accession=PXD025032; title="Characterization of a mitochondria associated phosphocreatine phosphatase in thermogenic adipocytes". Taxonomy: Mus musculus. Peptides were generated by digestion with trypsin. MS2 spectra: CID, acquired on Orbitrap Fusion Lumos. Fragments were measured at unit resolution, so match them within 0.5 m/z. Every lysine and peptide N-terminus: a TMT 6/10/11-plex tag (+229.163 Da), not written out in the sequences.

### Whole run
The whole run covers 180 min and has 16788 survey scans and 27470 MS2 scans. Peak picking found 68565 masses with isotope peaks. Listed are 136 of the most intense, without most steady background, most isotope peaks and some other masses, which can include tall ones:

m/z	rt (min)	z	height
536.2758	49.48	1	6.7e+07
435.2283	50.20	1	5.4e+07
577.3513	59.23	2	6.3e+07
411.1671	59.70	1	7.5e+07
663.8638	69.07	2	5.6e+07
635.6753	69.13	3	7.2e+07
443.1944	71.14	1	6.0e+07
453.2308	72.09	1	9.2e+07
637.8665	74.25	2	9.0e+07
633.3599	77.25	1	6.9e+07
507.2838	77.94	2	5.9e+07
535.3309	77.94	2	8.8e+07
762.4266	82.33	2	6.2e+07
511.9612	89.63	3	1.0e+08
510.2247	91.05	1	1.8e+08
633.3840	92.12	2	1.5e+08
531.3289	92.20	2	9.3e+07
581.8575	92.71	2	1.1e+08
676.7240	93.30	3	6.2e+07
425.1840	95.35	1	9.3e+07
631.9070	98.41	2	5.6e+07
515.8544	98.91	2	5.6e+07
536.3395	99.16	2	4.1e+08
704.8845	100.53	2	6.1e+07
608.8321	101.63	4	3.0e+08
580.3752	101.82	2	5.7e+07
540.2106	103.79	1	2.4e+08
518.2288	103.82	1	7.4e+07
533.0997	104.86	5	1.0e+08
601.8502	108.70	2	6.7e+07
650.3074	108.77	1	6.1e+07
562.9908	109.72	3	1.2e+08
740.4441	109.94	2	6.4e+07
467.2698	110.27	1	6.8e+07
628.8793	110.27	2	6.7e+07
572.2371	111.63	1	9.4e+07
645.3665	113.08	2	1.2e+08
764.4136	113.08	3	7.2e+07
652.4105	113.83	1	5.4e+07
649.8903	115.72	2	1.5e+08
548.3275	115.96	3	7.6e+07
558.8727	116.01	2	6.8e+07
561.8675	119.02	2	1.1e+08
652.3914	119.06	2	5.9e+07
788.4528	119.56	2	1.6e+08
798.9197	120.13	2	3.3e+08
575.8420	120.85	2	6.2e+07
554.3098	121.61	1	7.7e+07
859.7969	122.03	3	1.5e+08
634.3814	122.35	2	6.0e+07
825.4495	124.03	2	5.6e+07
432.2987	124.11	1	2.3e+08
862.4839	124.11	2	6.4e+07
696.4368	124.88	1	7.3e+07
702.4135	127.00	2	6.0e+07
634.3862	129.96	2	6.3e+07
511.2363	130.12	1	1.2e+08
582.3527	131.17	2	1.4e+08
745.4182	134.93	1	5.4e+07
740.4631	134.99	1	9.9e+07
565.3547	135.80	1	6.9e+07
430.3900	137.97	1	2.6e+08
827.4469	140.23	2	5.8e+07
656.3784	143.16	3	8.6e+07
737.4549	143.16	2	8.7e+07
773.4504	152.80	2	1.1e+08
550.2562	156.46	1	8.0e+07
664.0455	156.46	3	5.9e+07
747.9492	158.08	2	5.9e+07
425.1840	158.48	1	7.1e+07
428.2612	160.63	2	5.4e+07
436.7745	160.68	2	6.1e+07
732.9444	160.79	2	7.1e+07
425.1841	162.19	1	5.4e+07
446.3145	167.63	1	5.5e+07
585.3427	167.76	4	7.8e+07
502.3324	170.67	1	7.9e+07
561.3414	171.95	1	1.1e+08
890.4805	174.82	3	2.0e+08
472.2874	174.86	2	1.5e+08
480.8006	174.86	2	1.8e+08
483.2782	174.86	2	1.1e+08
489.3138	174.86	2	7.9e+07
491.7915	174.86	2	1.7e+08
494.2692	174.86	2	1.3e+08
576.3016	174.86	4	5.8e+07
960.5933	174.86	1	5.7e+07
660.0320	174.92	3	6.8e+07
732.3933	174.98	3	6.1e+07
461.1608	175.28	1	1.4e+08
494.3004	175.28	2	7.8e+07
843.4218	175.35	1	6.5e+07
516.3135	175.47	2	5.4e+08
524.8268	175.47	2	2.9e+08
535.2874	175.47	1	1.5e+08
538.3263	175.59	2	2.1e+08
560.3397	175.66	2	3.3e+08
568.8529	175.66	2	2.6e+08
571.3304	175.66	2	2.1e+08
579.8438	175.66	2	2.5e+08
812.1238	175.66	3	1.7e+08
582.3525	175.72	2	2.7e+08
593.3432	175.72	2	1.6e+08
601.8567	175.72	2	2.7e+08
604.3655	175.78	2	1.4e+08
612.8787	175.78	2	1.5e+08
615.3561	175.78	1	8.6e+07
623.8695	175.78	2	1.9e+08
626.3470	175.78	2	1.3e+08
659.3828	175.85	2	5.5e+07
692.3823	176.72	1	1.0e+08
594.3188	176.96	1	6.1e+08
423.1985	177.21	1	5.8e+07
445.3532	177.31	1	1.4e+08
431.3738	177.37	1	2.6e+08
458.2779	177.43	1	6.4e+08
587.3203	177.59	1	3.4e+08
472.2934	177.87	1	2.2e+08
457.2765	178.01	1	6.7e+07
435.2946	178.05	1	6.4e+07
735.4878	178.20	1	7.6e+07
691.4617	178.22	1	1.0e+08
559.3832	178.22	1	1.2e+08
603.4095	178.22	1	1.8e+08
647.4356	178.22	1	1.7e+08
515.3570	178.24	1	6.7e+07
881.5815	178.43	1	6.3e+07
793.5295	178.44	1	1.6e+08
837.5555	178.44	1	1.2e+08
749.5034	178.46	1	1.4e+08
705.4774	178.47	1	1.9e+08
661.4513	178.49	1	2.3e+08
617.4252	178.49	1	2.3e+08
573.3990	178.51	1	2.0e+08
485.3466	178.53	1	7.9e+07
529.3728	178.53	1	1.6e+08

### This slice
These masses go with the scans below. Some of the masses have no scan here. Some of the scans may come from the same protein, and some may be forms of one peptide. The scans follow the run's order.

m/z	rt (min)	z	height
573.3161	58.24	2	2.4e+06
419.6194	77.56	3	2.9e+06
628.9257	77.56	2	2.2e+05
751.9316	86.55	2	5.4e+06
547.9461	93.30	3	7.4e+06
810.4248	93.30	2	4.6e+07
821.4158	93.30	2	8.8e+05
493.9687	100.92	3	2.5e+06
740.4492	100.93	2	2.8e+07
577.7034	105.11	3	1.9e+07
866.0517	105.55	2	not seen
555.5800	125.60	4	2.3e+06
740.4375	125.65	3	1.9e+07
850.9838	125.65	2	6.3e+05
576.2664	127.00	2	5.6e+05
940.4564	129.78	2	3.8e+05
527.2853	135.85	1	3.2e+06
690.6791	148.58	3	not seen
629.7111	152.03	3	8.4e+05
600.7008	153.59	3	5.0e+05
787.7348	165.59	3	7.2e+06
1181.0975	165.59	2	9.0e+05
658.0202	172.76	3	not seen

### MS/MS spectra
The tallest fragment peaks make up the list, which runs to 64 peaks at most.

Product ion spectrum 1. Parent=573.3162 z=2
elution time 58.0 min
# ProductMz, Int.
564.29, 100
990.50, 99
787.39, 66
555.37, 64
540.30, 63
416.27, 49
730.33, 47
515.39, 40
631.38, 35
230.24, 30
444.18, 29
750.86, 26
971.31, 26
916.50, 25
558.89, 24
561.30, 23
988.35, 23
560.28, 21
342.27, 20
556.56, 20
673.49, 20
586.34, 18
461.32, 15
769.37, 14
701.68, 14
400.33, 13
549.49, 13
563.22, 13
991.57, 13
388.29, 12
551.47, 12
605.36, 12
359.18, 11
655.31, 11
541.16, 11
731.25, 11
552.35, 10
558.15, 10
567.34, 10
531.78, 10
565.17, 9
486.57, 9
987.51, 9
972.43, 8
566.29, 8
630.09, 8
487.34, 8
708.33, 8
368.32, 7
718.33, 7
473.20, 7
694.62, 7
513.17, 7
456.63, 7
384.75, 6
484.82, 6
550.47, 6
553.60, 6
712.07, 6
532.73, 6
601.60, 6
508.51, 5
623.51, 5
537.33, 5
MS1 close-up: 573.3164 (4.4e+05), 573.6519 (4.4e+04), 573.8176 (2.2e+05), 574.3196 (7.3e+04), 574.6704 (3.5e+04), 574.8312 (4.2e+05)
Top candidate: WVASNPSR, 99%
Explained peaks:
y3 359.18
y4 473.20
y5 560.28
y6 631.38
y7 730.33
b1 416.27
b2 515.39
b3 586.34
b4 673.49
b5 787.39
y3-NH3 342.27
b4-H2O 655.31
b5-H2O 769.37
a1 388.29
precursor-H2O(2+) 564.29
y7 iso1 731.25

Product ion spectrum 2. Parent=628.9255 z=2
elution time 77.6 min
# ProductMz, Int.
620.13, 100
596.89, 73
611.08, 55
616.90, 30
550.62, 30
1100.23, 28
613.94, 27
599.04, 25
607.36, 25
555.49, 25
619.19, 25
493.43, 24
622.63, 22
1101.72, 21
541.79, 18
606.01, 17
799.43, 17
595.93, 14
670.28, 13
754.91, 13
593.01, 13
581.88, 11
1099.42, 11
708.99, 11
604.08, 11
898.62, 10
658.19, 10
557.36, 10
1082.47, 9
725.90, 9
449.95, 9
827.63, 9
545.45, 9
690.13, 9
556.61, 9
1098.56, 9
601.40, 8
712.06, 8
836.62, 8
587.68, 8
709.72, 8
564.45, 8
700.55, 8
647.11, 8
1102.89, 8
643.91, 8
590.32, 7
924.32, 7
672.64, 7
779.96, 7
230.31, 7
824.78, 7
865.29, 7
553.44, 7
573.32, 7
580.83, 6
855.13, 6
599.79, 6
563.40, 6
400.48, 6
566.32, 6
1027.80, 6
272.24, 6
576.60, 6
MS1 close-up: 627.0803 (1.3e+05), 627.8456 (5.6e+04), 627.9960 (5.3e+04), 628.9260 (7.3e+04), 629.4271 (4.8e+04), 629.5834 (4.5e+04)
Top candidate: KLVVSPR, 95%
Explained peaks:
y2 272.24
y5 557.36
y6 670.28
b2 700.55
b3 799.43
b4 898.62
b4(2+) 449.95
a2 672.64
precursor-H2O(2+) 620.13

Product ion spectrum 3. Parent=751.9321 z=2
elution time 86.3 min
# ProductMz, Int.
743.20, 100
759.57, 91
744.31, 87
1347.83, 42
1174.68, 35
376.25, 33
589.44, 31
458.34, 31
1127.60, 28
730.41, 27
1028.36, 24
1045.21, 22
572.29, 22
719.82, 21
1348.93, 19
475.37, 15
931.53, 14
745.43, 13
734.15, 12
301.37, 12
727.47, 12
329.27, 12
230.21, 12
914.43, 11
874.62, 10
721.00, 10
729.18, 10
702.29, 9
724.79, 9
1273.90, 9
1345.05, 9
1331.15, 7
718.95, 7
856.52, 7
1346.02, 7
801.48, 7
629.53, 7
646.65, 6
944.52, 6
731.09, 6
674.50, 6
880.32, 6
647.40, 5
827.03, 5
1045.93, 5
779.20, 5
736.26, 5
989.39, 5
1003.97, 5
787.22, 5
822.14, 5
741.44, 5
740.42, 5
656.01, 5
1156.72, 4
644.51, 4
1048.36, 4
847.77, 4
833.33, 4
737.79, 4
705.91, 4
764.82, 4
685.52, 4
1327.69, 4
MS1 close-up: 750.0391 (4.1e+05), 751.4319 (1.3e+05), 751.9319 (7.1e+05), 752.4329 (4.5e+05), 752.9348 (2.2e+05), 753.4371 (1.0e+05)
Top candidate: VENGDGINVK, 70%; VENGDGLNVK, 25%
Mass alone cannot separate the I and L versions.
Explained peaks under the best match:
y1 376.25
y2 475.37
y3 589.44
y4 702.29
y5 759.57
y6 874.62
y7 931.53
y9 1174.68
b1 329.27
b2 458.34
b3 572.29
b6 801.48
b7 914.43
b9 1127.60
y4-NH3 685.52
y6-H2O 856.52
y9-H2O 1156.72
a1 301.37
precursor-H2O(2+) 743.20

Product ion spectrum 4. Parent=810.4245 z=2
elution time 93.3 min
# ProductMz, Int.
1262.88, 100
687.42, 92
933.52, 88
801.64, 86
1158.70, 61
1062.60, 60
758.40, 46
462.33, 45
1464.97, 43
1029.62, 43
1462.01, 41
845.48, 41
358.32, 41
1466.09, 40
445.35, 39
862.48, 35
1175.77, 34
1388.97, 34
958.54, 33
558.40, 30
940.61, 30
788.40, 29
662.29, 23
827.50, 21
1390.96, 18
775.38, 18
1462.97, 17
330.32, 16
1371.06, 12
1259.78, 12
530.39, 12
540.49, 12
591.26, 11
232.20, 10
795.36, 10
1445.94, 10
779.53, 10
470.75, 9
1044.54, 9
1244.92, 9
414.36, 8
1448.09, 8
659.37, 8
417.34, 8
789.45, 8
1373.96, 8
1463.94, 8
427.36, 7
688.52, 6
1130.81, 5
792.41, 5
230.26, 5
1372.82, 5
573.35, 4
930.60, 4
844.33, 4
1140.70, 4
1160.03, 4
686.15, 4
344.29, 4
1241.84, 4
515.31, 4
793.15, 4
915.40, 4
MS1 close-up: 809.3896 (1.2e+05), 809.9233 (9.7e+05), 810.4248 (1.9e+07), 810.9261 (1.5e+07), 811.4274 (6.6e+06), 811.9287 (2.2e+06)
Top candidate: QSLEASLAETEGR, 99%
Explained peaks:
y2 232.20
y4 462.33
y5 591.26
y6 662.29
y7 775.38
y8 862.48
y9 933.52
y10 1062.60
y11 1175.77
b1 358.32
b2 445.35
b3 558.40
b4 687.42
b5 758.40
b6 845.48
b7 958.54
b8 1029.62
b9 1158.70
b10 1259.78
b12 1445.94
y3-NH3 344.29
y5-H2O 573.35
y8-H2O 844.33
y9-H2O 915.40
y10-H2O 1044.54
b2-H2O 427.36
b3-H2O 540.49
b6-H2O 827.50
b7-H2O 940.61
b9-H2O 1140.70
b10-H2O 1241.84
a1 330.32
a2 417.34
a3 530.39
a4 659.37
a7 930.60
a9 1130.81
precursor-H2O(2+) 801.64
b4 iso1 688.52

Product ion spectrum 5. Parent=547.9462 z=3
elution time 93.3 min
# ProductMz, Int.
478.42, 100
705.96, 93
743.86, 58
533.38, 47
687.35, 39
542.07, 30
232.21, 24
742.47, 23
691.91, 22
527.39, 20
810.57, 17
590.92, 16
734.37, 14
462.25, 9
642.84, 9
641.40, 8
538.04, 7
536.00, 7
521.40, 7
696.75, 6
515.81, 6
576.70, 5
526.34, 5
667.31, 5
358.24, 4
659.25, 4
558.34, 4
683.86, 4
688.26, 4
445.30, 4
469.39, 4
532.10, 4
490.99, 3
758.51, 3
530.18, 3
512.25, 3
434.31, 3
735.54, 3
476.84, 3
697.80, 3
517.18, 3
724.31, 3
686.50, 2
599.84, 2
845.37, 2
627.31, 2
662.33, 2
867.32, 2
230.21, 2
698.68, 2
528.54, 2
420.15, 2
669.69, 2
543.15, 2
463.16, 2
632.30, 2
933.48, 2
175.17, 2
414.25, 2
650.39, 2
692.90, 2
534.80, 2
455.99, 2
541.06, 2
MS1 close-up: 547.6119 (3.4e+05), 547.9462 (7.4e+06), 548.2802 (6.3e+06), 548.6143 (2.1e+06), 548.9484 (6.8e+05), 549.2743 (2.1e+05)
Compared with scan 4, this peptide measures about 21.98 Da heavier. Shared peaks include that scan's b1, b2, b3, y2, y4, y6 and y9.
Top candidate: QSLEASLAETEGR + a sodium ion in place of a proton (+21.982 Da) (site open), 90%
Explained peaks:
y2 232.21
y4 462.25
y6 662.33
y9 933.48
y12(2+) 642.84
b1 358.24
b2 445.30
b3 558.34
b6(2+) 434.31
b7(2+) 490.99
b8(2+) 526.34
b10(2+) 641.40
b11(2+) 705.96
b12(2+) 734.37
precursor-H2O(3+) 542.07
y4 iso1 463.16

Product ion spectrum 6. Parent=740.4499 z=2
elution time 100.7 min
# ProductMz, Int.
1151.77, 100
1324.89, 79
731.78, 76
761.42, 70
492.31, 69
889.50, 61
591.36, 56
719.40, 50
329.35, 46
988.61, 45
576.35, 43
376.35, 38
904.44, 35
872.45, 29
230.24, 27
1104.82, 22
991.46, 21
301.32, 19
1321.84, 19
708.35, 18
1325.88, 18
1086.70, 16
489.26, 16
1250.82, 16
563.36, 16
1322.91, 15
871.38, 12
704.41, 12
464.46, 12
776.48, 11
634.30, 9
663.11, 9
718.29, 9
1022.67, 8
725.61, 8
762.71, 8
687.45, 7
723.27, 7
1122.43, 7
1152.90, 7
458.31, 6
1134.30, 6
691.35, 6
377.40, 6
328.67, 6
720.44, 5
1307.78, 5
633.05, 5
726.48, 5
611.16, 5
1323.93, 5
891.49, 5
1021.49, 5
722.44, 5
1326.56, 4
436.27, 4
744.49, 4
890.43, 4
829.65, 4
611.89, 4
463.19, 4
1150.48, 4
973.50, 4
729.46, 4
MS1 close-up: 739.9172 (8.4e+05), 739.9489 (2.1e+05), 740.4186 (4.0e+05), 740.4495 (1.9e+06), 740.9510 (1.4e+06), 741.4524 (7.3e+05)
Top candidate: VYVQGQSLK, 99%
Explained peaks:
y1 376.35
y2 489.26
y3 576.35
y4 704.41
y5 761.42
y6 889.50
y7 988.61
y8 1151.77
b1 329.35
b2 492.31
b3 591.36
b4 719.40
b5 776.48
b6 904.44
b7 991.46
y4-NH3 687.45
y5-NH3 744.49
y6-NH3 872.45
y6-H2O(2+) 436.27
b7-H2O 973.50
b8-H2O 1086.70
a1 301.32
a3 563.36
a4 691.35
precursor-H2O(2+) 731.78
y1 iso1 377.40
b4 iso1 720.44
y6 iso1 890.43
y8 iso1 1152.90

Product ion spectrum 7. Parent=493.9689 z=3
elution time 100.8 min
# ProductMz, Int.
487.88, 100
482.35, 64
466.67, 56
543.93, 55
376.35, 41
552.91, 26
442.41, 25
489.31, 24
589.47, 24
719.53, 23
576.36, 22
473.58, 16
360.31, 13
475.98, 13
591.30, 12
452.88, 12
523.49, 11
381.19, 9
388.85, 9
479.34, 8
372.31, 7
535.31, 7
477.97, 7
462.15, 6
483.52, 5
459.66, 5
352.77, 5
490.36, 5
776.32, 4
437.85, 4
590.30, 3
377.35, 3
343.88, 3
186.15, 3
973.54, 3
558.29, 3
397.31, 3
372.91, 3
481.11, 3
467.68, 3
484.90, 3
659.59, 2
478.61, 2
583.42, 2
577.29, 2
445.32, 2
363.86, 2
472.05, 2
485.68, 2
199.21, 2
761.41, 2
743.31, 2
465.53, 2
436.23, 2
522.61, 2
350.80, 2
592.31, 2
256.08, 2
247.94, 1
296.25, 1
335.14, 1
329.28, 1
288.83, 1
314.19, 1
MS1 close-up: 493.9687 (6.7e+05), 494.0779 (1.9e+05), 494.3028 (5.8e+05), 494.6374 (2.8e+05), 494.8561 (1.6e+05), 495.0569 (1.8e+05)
Same neutral mass as scan 6, at another charge and at about the same time. The peaks in common include that scan's b3, b4, b5, y1, y2, y3 and y5.
Top candidate: VYVQGQSLK, 99%
Explained peaks:
y1 376.35
y2 489.31
y3 576.36
y4(2+) 352.77
y5 761.41
y5(2+) 381.19
y6(2+) 445.32
b3 591.30
b4 719.53
b4(2+) 360.31
b5 776.32
b5(2+) 388.85
b6(2+) 452.88
b8(2+) 552.91
y3-H2O 558.29
y5-H2O(2+) 372.31
b7-H2O 973.54
b8-H2O(2+) 543.93
y1 iso1 377.35
y2 iso1 490.36
y3 iso1 577.29
b3 iso1 592.31

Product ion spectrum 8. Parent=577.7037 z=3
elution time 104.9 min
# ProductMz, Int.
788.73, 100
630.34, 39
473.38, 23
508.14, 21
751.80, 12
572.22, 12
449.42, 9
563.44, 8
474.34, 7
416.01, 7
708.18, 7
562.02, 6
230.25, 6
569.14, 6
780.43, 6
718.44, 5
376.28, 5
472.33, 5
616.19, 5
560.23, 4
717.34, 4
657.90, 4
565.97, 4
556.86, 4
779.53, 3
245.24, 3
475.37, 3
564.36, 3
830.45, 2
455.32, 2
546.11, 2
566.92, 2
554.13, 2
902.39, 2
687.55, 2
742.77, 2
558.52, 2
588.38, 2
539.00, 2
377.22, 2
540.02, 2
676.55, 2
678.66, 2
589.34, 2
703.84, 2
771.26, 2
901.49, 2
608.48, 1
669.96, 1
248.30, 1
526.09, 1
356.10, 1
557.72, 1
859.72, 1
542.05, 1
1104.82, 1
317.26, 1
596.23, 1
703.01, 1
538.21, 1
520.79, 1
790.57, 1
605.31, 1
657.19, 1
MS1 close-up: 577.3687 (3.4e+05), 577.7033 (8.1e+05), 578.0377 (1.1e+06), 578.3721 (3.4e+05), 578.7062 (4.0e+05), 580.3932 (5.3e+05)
Top candidate: STGIEAIKPK, 99%
Explained peaks:
y1 376.28
y2 473.38
y3 830.45
y3(2+) 416.01
y5(2+) 508.14
y9(2+) 708.18
b5 717.34
b6 788.73
b8(2+) 630.34
y2-H2O 455.32
y6-H2O(2+) 563.44
y1 iso1 377.22
y2 iso1 474.34

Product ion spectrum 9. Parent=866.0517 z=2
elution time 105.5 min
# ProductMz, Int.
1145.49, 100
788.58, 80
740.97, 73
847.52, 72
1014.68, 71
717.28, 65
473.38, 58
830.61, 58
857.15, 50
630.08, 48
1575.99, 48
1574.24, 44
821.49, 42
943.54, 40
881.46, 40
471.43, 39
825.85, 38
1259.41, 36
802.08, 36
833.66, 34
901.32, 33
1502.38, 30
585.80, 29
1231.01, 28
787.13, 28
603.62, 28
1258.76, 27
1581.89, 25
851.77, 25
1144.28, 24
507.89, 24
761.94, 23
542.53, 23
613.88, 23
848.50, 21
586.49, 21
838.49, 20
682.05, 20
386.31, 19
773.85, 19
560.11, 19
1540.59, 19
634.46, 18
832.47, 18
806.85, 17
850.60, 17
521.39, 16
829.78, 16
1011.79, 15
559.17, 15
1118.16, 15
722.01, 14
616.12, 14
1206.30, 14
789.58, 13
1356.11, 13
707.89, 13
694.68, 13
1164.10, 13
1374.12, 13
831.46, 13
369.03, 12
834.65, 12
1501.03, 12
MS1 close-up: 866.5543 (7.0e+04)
Same neutral mass as scan 8, in a different charge state. The peaks in common include scan 8's b5, b6, b8(2+), y2, y3, y5(2+) and y9(2+).
Top candidate: STGIEAIKPK, 99%
Explained peaks:
y2 473.38
y3 830.61
y4 943.54
y5 1014.68
y5(2+) 507.89
y9(2+) 707.89
b5 717.28
b6 788.58
b7 901.32
b8 1258.76
b8(2+) 630.08
precursor-H2O(2+) 857.15
b6 iso1 789.58
y3 iso1 831.46

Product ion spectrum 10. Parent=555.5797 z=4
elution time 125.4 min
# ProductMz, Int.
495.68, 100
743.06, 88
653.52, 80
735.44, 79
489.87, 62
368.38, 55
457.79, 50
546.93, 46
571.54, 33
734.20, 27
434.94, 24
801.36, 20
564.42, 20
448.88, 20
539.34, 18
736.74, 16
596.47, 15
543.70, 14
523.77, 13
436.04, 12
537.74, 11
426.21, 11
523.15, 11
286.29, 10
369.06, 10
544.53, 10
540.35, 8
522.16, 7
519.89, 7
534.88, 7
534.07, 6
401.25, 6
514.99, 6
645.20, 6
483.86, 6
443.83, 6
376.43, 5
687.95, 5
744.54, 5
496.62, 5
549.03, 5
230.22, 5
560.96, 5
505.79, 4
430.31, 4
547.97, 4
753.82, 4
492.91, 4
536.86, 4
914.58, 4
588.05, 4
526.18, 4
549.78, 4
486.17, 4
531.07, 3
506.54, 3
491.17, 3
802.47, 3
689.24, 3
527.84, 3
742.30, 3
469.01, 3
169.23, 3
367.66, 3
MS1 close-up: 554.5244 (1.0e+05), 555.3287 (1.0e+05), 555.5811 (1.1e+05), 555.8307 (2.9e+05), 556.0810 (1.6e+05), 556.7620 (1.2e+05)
Top candidate: VENGDGINVKPVYK, 95%; VENGDGLNVKPVYK, 5%
Mass alone cannot separate the I and L versions.
Explained peaks under the best match:
y1 376.43
y2 539.34
y4 735.44
y4(2+) 368.38
y5(2+) 546.93
y6(2+) 596.47
y7(2+) 653.52
b5 744.54
b6 801.36
b7 914.58
b7(2+) 457.79
b9(2+) 564.42
b10(2+) 743.06
b7-H2O(2+) 448.88
a2 430.31
y2 iso1 540.35
b6 iso1 802.47

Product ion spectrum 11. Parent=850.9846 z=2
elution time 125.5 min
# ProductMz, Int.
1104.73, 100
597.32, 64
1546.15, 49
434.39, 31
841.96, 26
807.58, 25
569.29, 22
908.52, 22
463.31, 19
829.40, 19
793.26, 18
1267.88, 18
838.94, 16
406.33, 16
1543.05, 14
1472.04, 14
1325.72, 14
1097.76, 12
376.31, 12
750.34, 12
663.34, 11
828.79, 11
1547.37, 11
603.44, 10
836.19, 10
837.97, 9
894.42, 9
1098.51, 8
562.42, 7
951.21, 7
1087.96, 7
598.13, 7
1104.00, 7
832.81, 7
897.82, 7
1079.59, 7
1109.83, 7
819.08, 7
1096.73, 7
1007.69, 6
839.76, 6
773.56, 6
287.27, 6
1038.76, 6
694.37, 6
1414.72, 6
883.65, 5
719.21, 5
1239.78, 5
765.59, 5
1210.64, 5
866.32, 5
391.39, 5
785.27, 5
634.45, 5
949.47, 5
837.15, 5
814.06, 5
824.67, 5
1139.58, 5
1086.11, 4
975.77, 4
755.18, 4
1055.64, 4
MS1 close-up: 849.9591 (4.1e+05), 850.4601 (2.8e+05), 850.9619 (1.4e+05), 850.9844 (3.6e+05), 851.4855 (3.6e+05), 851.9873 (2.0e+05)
Top candidate: GFYPVTGSTVSK, 99%
Explained peaks:
y1 376.31
y2 463.31
y3 562.42
y4 663.34
y5 750.34
y6 807.58
y7 908.52
y8 1007.69
y9 1104.73
y10 1267.88
y10(2+) 634.45
y11 1414.72
b1 287.27
b2 434.39
b3 597.32
b4 694.37
b5 793.26
b6 894.42
b8 1038.76
b9 1139.58
b11 1325.72
a2 406.33
a3 569.29
a5 765.59
a10 1210.64
precursor-H2O(2+) 841.96
b3 iso1 598.13

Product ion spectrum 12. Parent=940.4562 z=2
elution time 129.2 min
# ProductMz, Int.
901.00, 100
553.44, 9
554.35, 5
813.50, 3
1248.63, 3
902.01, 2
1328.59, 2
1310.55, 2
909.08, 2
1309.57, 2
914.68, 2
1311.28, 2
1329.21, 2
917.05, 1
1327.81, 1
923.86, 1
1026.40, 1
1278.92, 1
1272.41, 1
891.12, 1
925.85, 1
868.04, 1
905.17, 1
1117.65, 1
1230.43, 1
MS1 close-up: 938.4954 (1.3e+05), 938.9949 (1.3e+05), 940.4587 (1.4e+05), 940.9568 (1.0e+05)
Top candidate: unassigned

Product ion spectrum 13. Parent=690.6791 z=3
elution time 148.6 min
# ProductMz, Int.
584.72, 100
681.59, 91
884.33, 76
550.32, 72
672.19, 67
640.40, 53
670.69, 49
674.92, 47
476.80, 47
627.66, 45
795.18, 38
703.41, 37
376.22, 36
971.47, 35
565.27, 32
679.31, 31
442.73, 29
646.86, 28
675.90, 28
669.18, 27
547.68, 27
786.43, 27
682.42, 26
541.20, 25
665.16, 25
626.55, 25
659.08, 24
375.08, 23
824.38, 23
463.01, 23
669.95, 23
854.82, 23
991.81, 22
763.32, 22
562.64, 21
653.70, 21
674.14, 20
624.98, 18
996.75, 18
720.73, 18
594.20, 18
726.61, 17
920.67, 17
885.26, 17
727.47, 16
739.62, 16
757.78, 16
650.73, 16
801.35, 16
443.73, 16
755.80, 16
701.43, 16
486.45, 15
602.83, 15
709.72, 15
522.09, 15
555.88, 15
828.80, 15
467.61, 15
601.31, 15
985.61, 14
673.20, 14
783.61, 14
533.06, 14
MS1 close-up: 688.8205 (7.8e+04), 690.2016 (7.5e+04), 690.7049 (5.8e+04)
Top candidate: LHTQDQFSPFSFSSGR, 30%; something unlisted, 70%
Explained peaks:
y6 640.40
y8 884.33
y8(2+) 442.73
y9 971.47
y9(2+) 486.45
y12(2+) 681.59
b5 824.38
b6(2+) 476.80
b7(2+) 550.32
y8 iso1 885.26

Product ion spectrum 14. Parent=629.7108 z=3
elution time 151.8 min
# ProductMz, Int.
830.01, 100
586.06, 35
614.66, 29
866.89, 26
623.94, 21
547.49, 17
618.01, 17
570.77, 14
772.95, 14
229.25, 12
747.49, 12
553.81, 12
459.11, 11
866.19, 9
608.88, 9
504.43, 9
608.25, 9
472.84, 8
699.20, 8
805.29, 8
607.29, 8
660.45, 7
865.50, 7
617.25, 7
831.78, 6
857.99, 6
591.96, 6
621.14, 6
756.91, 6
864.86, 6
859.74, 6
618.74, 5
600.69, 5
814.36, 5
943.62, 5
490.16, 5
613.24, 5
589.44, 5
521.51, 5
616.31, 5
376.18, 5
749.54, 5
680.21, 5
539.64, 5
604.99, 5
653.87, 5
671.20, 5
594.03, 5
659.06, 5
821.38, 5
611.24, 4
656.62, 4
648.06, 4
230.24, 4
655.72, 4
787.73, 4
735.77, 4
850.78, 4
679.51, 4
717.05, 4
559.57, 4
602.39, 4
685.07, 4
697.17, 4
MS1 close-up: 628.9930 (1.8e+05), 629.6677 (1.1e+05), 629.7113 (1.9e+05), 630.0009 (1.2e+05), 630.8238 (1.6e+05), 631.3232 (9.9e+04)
Top candidate: SLRPNFPVSIGNK, 99%
Explained peaks:
y1 376.18
y3 547.49
y4 660.45
y5 747.49
y7 943.62
b8(2+) 570.77
b9(2+) 614.66
precursor-H2O(3+) 623.94

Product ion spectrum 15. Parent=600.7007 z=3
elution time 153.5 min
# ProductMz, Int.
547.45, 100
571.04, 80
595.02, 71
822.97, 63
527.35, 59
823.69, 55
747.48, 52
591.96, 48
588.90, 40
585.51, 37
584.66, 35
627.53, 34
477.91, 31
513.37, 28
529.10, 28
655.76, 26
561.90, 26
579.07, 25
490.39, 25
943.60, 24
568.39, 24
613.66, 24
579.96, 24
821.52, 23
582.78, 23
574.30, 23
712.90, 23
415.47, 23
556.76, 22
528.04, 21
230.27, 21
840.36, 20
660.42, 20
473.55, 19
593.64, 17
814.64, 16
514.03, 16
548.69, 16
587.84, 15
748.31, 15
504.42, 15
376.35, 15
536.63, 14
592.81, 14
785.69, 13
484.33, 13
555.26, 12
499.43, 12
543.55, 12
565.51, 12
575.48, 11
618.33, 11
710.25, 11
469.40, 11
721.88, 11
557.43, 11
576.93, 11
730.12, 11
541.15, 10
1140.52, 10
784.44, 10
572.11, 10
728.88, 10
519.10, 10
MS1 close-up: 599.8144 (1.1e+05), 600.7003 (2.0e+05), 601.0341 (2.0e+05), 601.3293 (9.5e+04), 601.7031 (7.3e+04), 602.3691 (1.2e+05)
Compared with scan 14, this peptide measures about 87.03 Da lighter. Shared peaks include that scan's y1, y3, y4, y5 and y7. Shifted by that mass, divided by the ion's charge: that scan's b8(2+) to 527.35 (b7(2+) here), b9(2+) to 571.04 (b8(2+) here).
Top candidate: LRPNFPVSIGNK, 99%
Explained peaks:
y1 376.35
y2 490.39
y3 547.45
y4 660.42
y5 747.48
y7 943.60
b2 499.43
b6(2+) 477.91
b7(2+) 527.35
b8 1140.52
b8(2+) 571.04
b9(2+) 627.53
b11(2+) 712.90
a3 568.39
precursor-H2O(3+) 595.02
y5 iso1 748.31

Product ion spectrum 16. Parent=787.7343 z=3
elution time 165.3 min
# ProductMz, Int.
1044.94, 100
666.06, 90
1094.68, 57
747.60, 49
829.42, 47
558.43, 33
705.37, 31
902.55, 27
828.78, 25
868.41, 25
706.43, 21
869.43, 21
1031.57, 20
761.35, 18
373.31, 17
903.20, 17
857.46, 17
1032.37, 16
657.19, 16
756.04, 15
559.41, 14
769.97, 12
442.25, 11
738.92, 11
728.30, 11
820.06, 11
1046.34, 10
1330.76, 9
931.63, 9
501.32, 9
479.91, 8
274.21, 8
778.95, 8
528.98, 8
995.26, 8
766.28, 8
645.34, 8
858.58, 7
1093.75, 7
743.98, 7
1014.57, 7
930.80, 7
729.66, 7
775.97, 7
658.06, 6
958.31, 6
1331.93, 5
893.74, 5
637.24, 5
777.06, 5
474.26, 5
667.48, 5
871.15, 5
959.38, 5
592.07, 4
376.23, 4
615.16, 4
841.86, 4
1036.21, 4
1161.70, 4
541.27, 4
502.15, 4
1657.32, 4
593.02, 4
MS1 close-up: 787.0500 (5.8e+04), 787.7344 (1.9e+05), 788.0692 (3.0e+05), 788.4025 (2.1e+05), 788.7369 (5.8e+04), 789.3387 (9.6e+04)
Top candidate: IVSGAAETDQEYYFGQVVR, 99%
Explained peaks:
y2 274.21
y3 373.31
y4 501.32
y5 558.43
y6 705.37
y7 868.41
y8 1031.57
b2 442.25
b6 728.30
b7 857.46
b8 958.31
b8(2+) 479.91
b11 1330.76
b11(2+) 666.06
b12(2+) 747.60
b13(2+) 828.78
b14(2+) 902.55
b16(2+) 995.26
b17(2+) 1044.94
y5-NH3 541.27
y8-NH3 1014.57
y12-H2O(2+) 743.98
b13-H2O(2+) 820.06
b5 or b11-H2O(2+) 657.19
y5 iso1 559.41
b7 iso1 858.58
b8 iso1 959.38
y8 iso1 1032.37
b11 iso1 1331.93

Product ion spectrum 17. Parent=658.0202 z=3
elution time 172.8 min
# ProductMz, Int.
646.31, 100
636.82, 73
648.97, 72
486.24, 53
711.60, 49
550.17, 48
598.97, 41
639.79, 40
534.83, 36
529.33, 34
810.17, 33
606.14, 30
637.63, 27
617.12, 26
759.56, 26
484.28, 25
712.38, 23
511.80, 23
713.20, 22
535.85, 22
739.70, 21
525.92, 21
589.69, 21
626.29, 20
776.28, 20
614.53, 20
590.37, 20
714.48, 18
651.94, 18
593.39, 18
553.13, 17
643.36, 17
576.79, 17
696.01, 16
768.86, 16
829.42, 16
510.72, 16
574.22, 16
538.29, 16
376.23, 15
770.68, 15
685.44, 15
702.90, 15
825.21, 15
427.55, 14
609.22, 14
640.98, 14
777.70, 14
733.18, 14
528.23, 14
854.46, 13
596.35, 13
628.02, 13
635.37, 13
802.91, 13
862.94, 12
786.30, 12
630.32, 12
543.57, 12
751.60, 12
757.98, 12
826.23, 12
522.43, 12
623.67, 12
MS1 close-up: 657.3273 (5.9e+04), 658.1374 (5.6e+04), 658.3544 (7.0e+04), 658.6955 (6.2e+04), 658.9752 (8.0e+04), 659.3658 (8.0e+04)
Top candidate: NAAPGVDLTQLLNNM[Oxidation]R, 60%; something unlisted, 40%
Explained peaks:
y4 550.17
y6 776.28
b3 486.24
b7 854.46
b8(2+) 484.28
b9(2+) 534.83
b10(2+) 598.97
b13(2+) 768.86
b11-H2O(2+) or y5-NH3 646.31

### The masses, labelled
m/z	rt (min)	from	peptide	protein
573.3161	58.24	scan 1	WVASNPSR	Cfh
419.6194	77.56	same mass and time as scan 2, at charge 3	KLVVSPR	Cfh
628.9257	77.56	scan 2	KLVVSPR	Cfh
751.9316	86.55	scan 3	VENGDGINVK (I or L uncertain)	Cfh
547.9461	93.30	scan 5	QSLEASLAETEGR with a sodium ion in place of a proton (+21.982 Da) (unlocalised)	KRT10 of Homo sapiens (or a close relative), a contaminant
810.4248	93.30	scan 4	QSLEASLAETEGR	KRT10 of Homo sapiens (or a close relative), a contaminant
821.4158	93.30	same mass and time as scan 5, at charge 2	QSLEASLAETEGR with a sodium ion in place of a proton (+21.982 Da) (unlocalised)	KRT10 of Homo sapiens (or a close relative), a contaminant
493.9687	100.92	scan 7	VYVQGQSLK	Cfh
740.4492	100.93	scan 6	VYVQGQSLK	Cfh
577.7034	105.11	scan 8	STGIEAIKPK	Cfh
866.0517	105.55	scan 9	STGIEAIKPK	Cfh
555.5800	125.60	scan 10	VENGDGINVKPVYK	Cfh
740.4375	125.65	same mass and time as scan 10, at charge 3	VENGDGINVKPVYK	Cfh
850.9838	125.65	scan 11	GFYPVTGSTVSK	Cfh
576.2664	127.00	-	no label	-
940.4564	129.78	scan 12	no label	-
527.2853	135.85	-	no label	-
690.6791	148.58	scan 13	LHTQDQFSPFSFSSGR (only a guess)	Mccc1, if the peptide is right
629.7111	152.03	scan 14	SLRPNFPVSIGNK	Cfh
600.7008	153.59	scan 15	LRPNFPVSIGNK	Cfh
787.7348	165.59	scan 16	IVSGAAETDQEYYFGQVVR	Cfh
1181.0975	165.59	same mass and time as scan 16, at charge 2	IVSGAAETDQEYYFGQVVR	Cfh
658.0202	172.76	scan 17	NAAPGVDLTQLLNNM[Oxidation]R (uncertain)	KRT10 of Homo sapiens (or a close relative), a contaminant, if the peptide is right

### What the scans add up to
- Scans 1, 2, 3, 6, 7, 8, 9, 10, 11, 14, 15 and 16: 10 peptides of Complement factor H (Cfh, P06909). These scans cover residues 71-78, 157-175, 215-228, 297-308, 340-352, 405-413, 577-583 and 757-766 of its 1234 residues.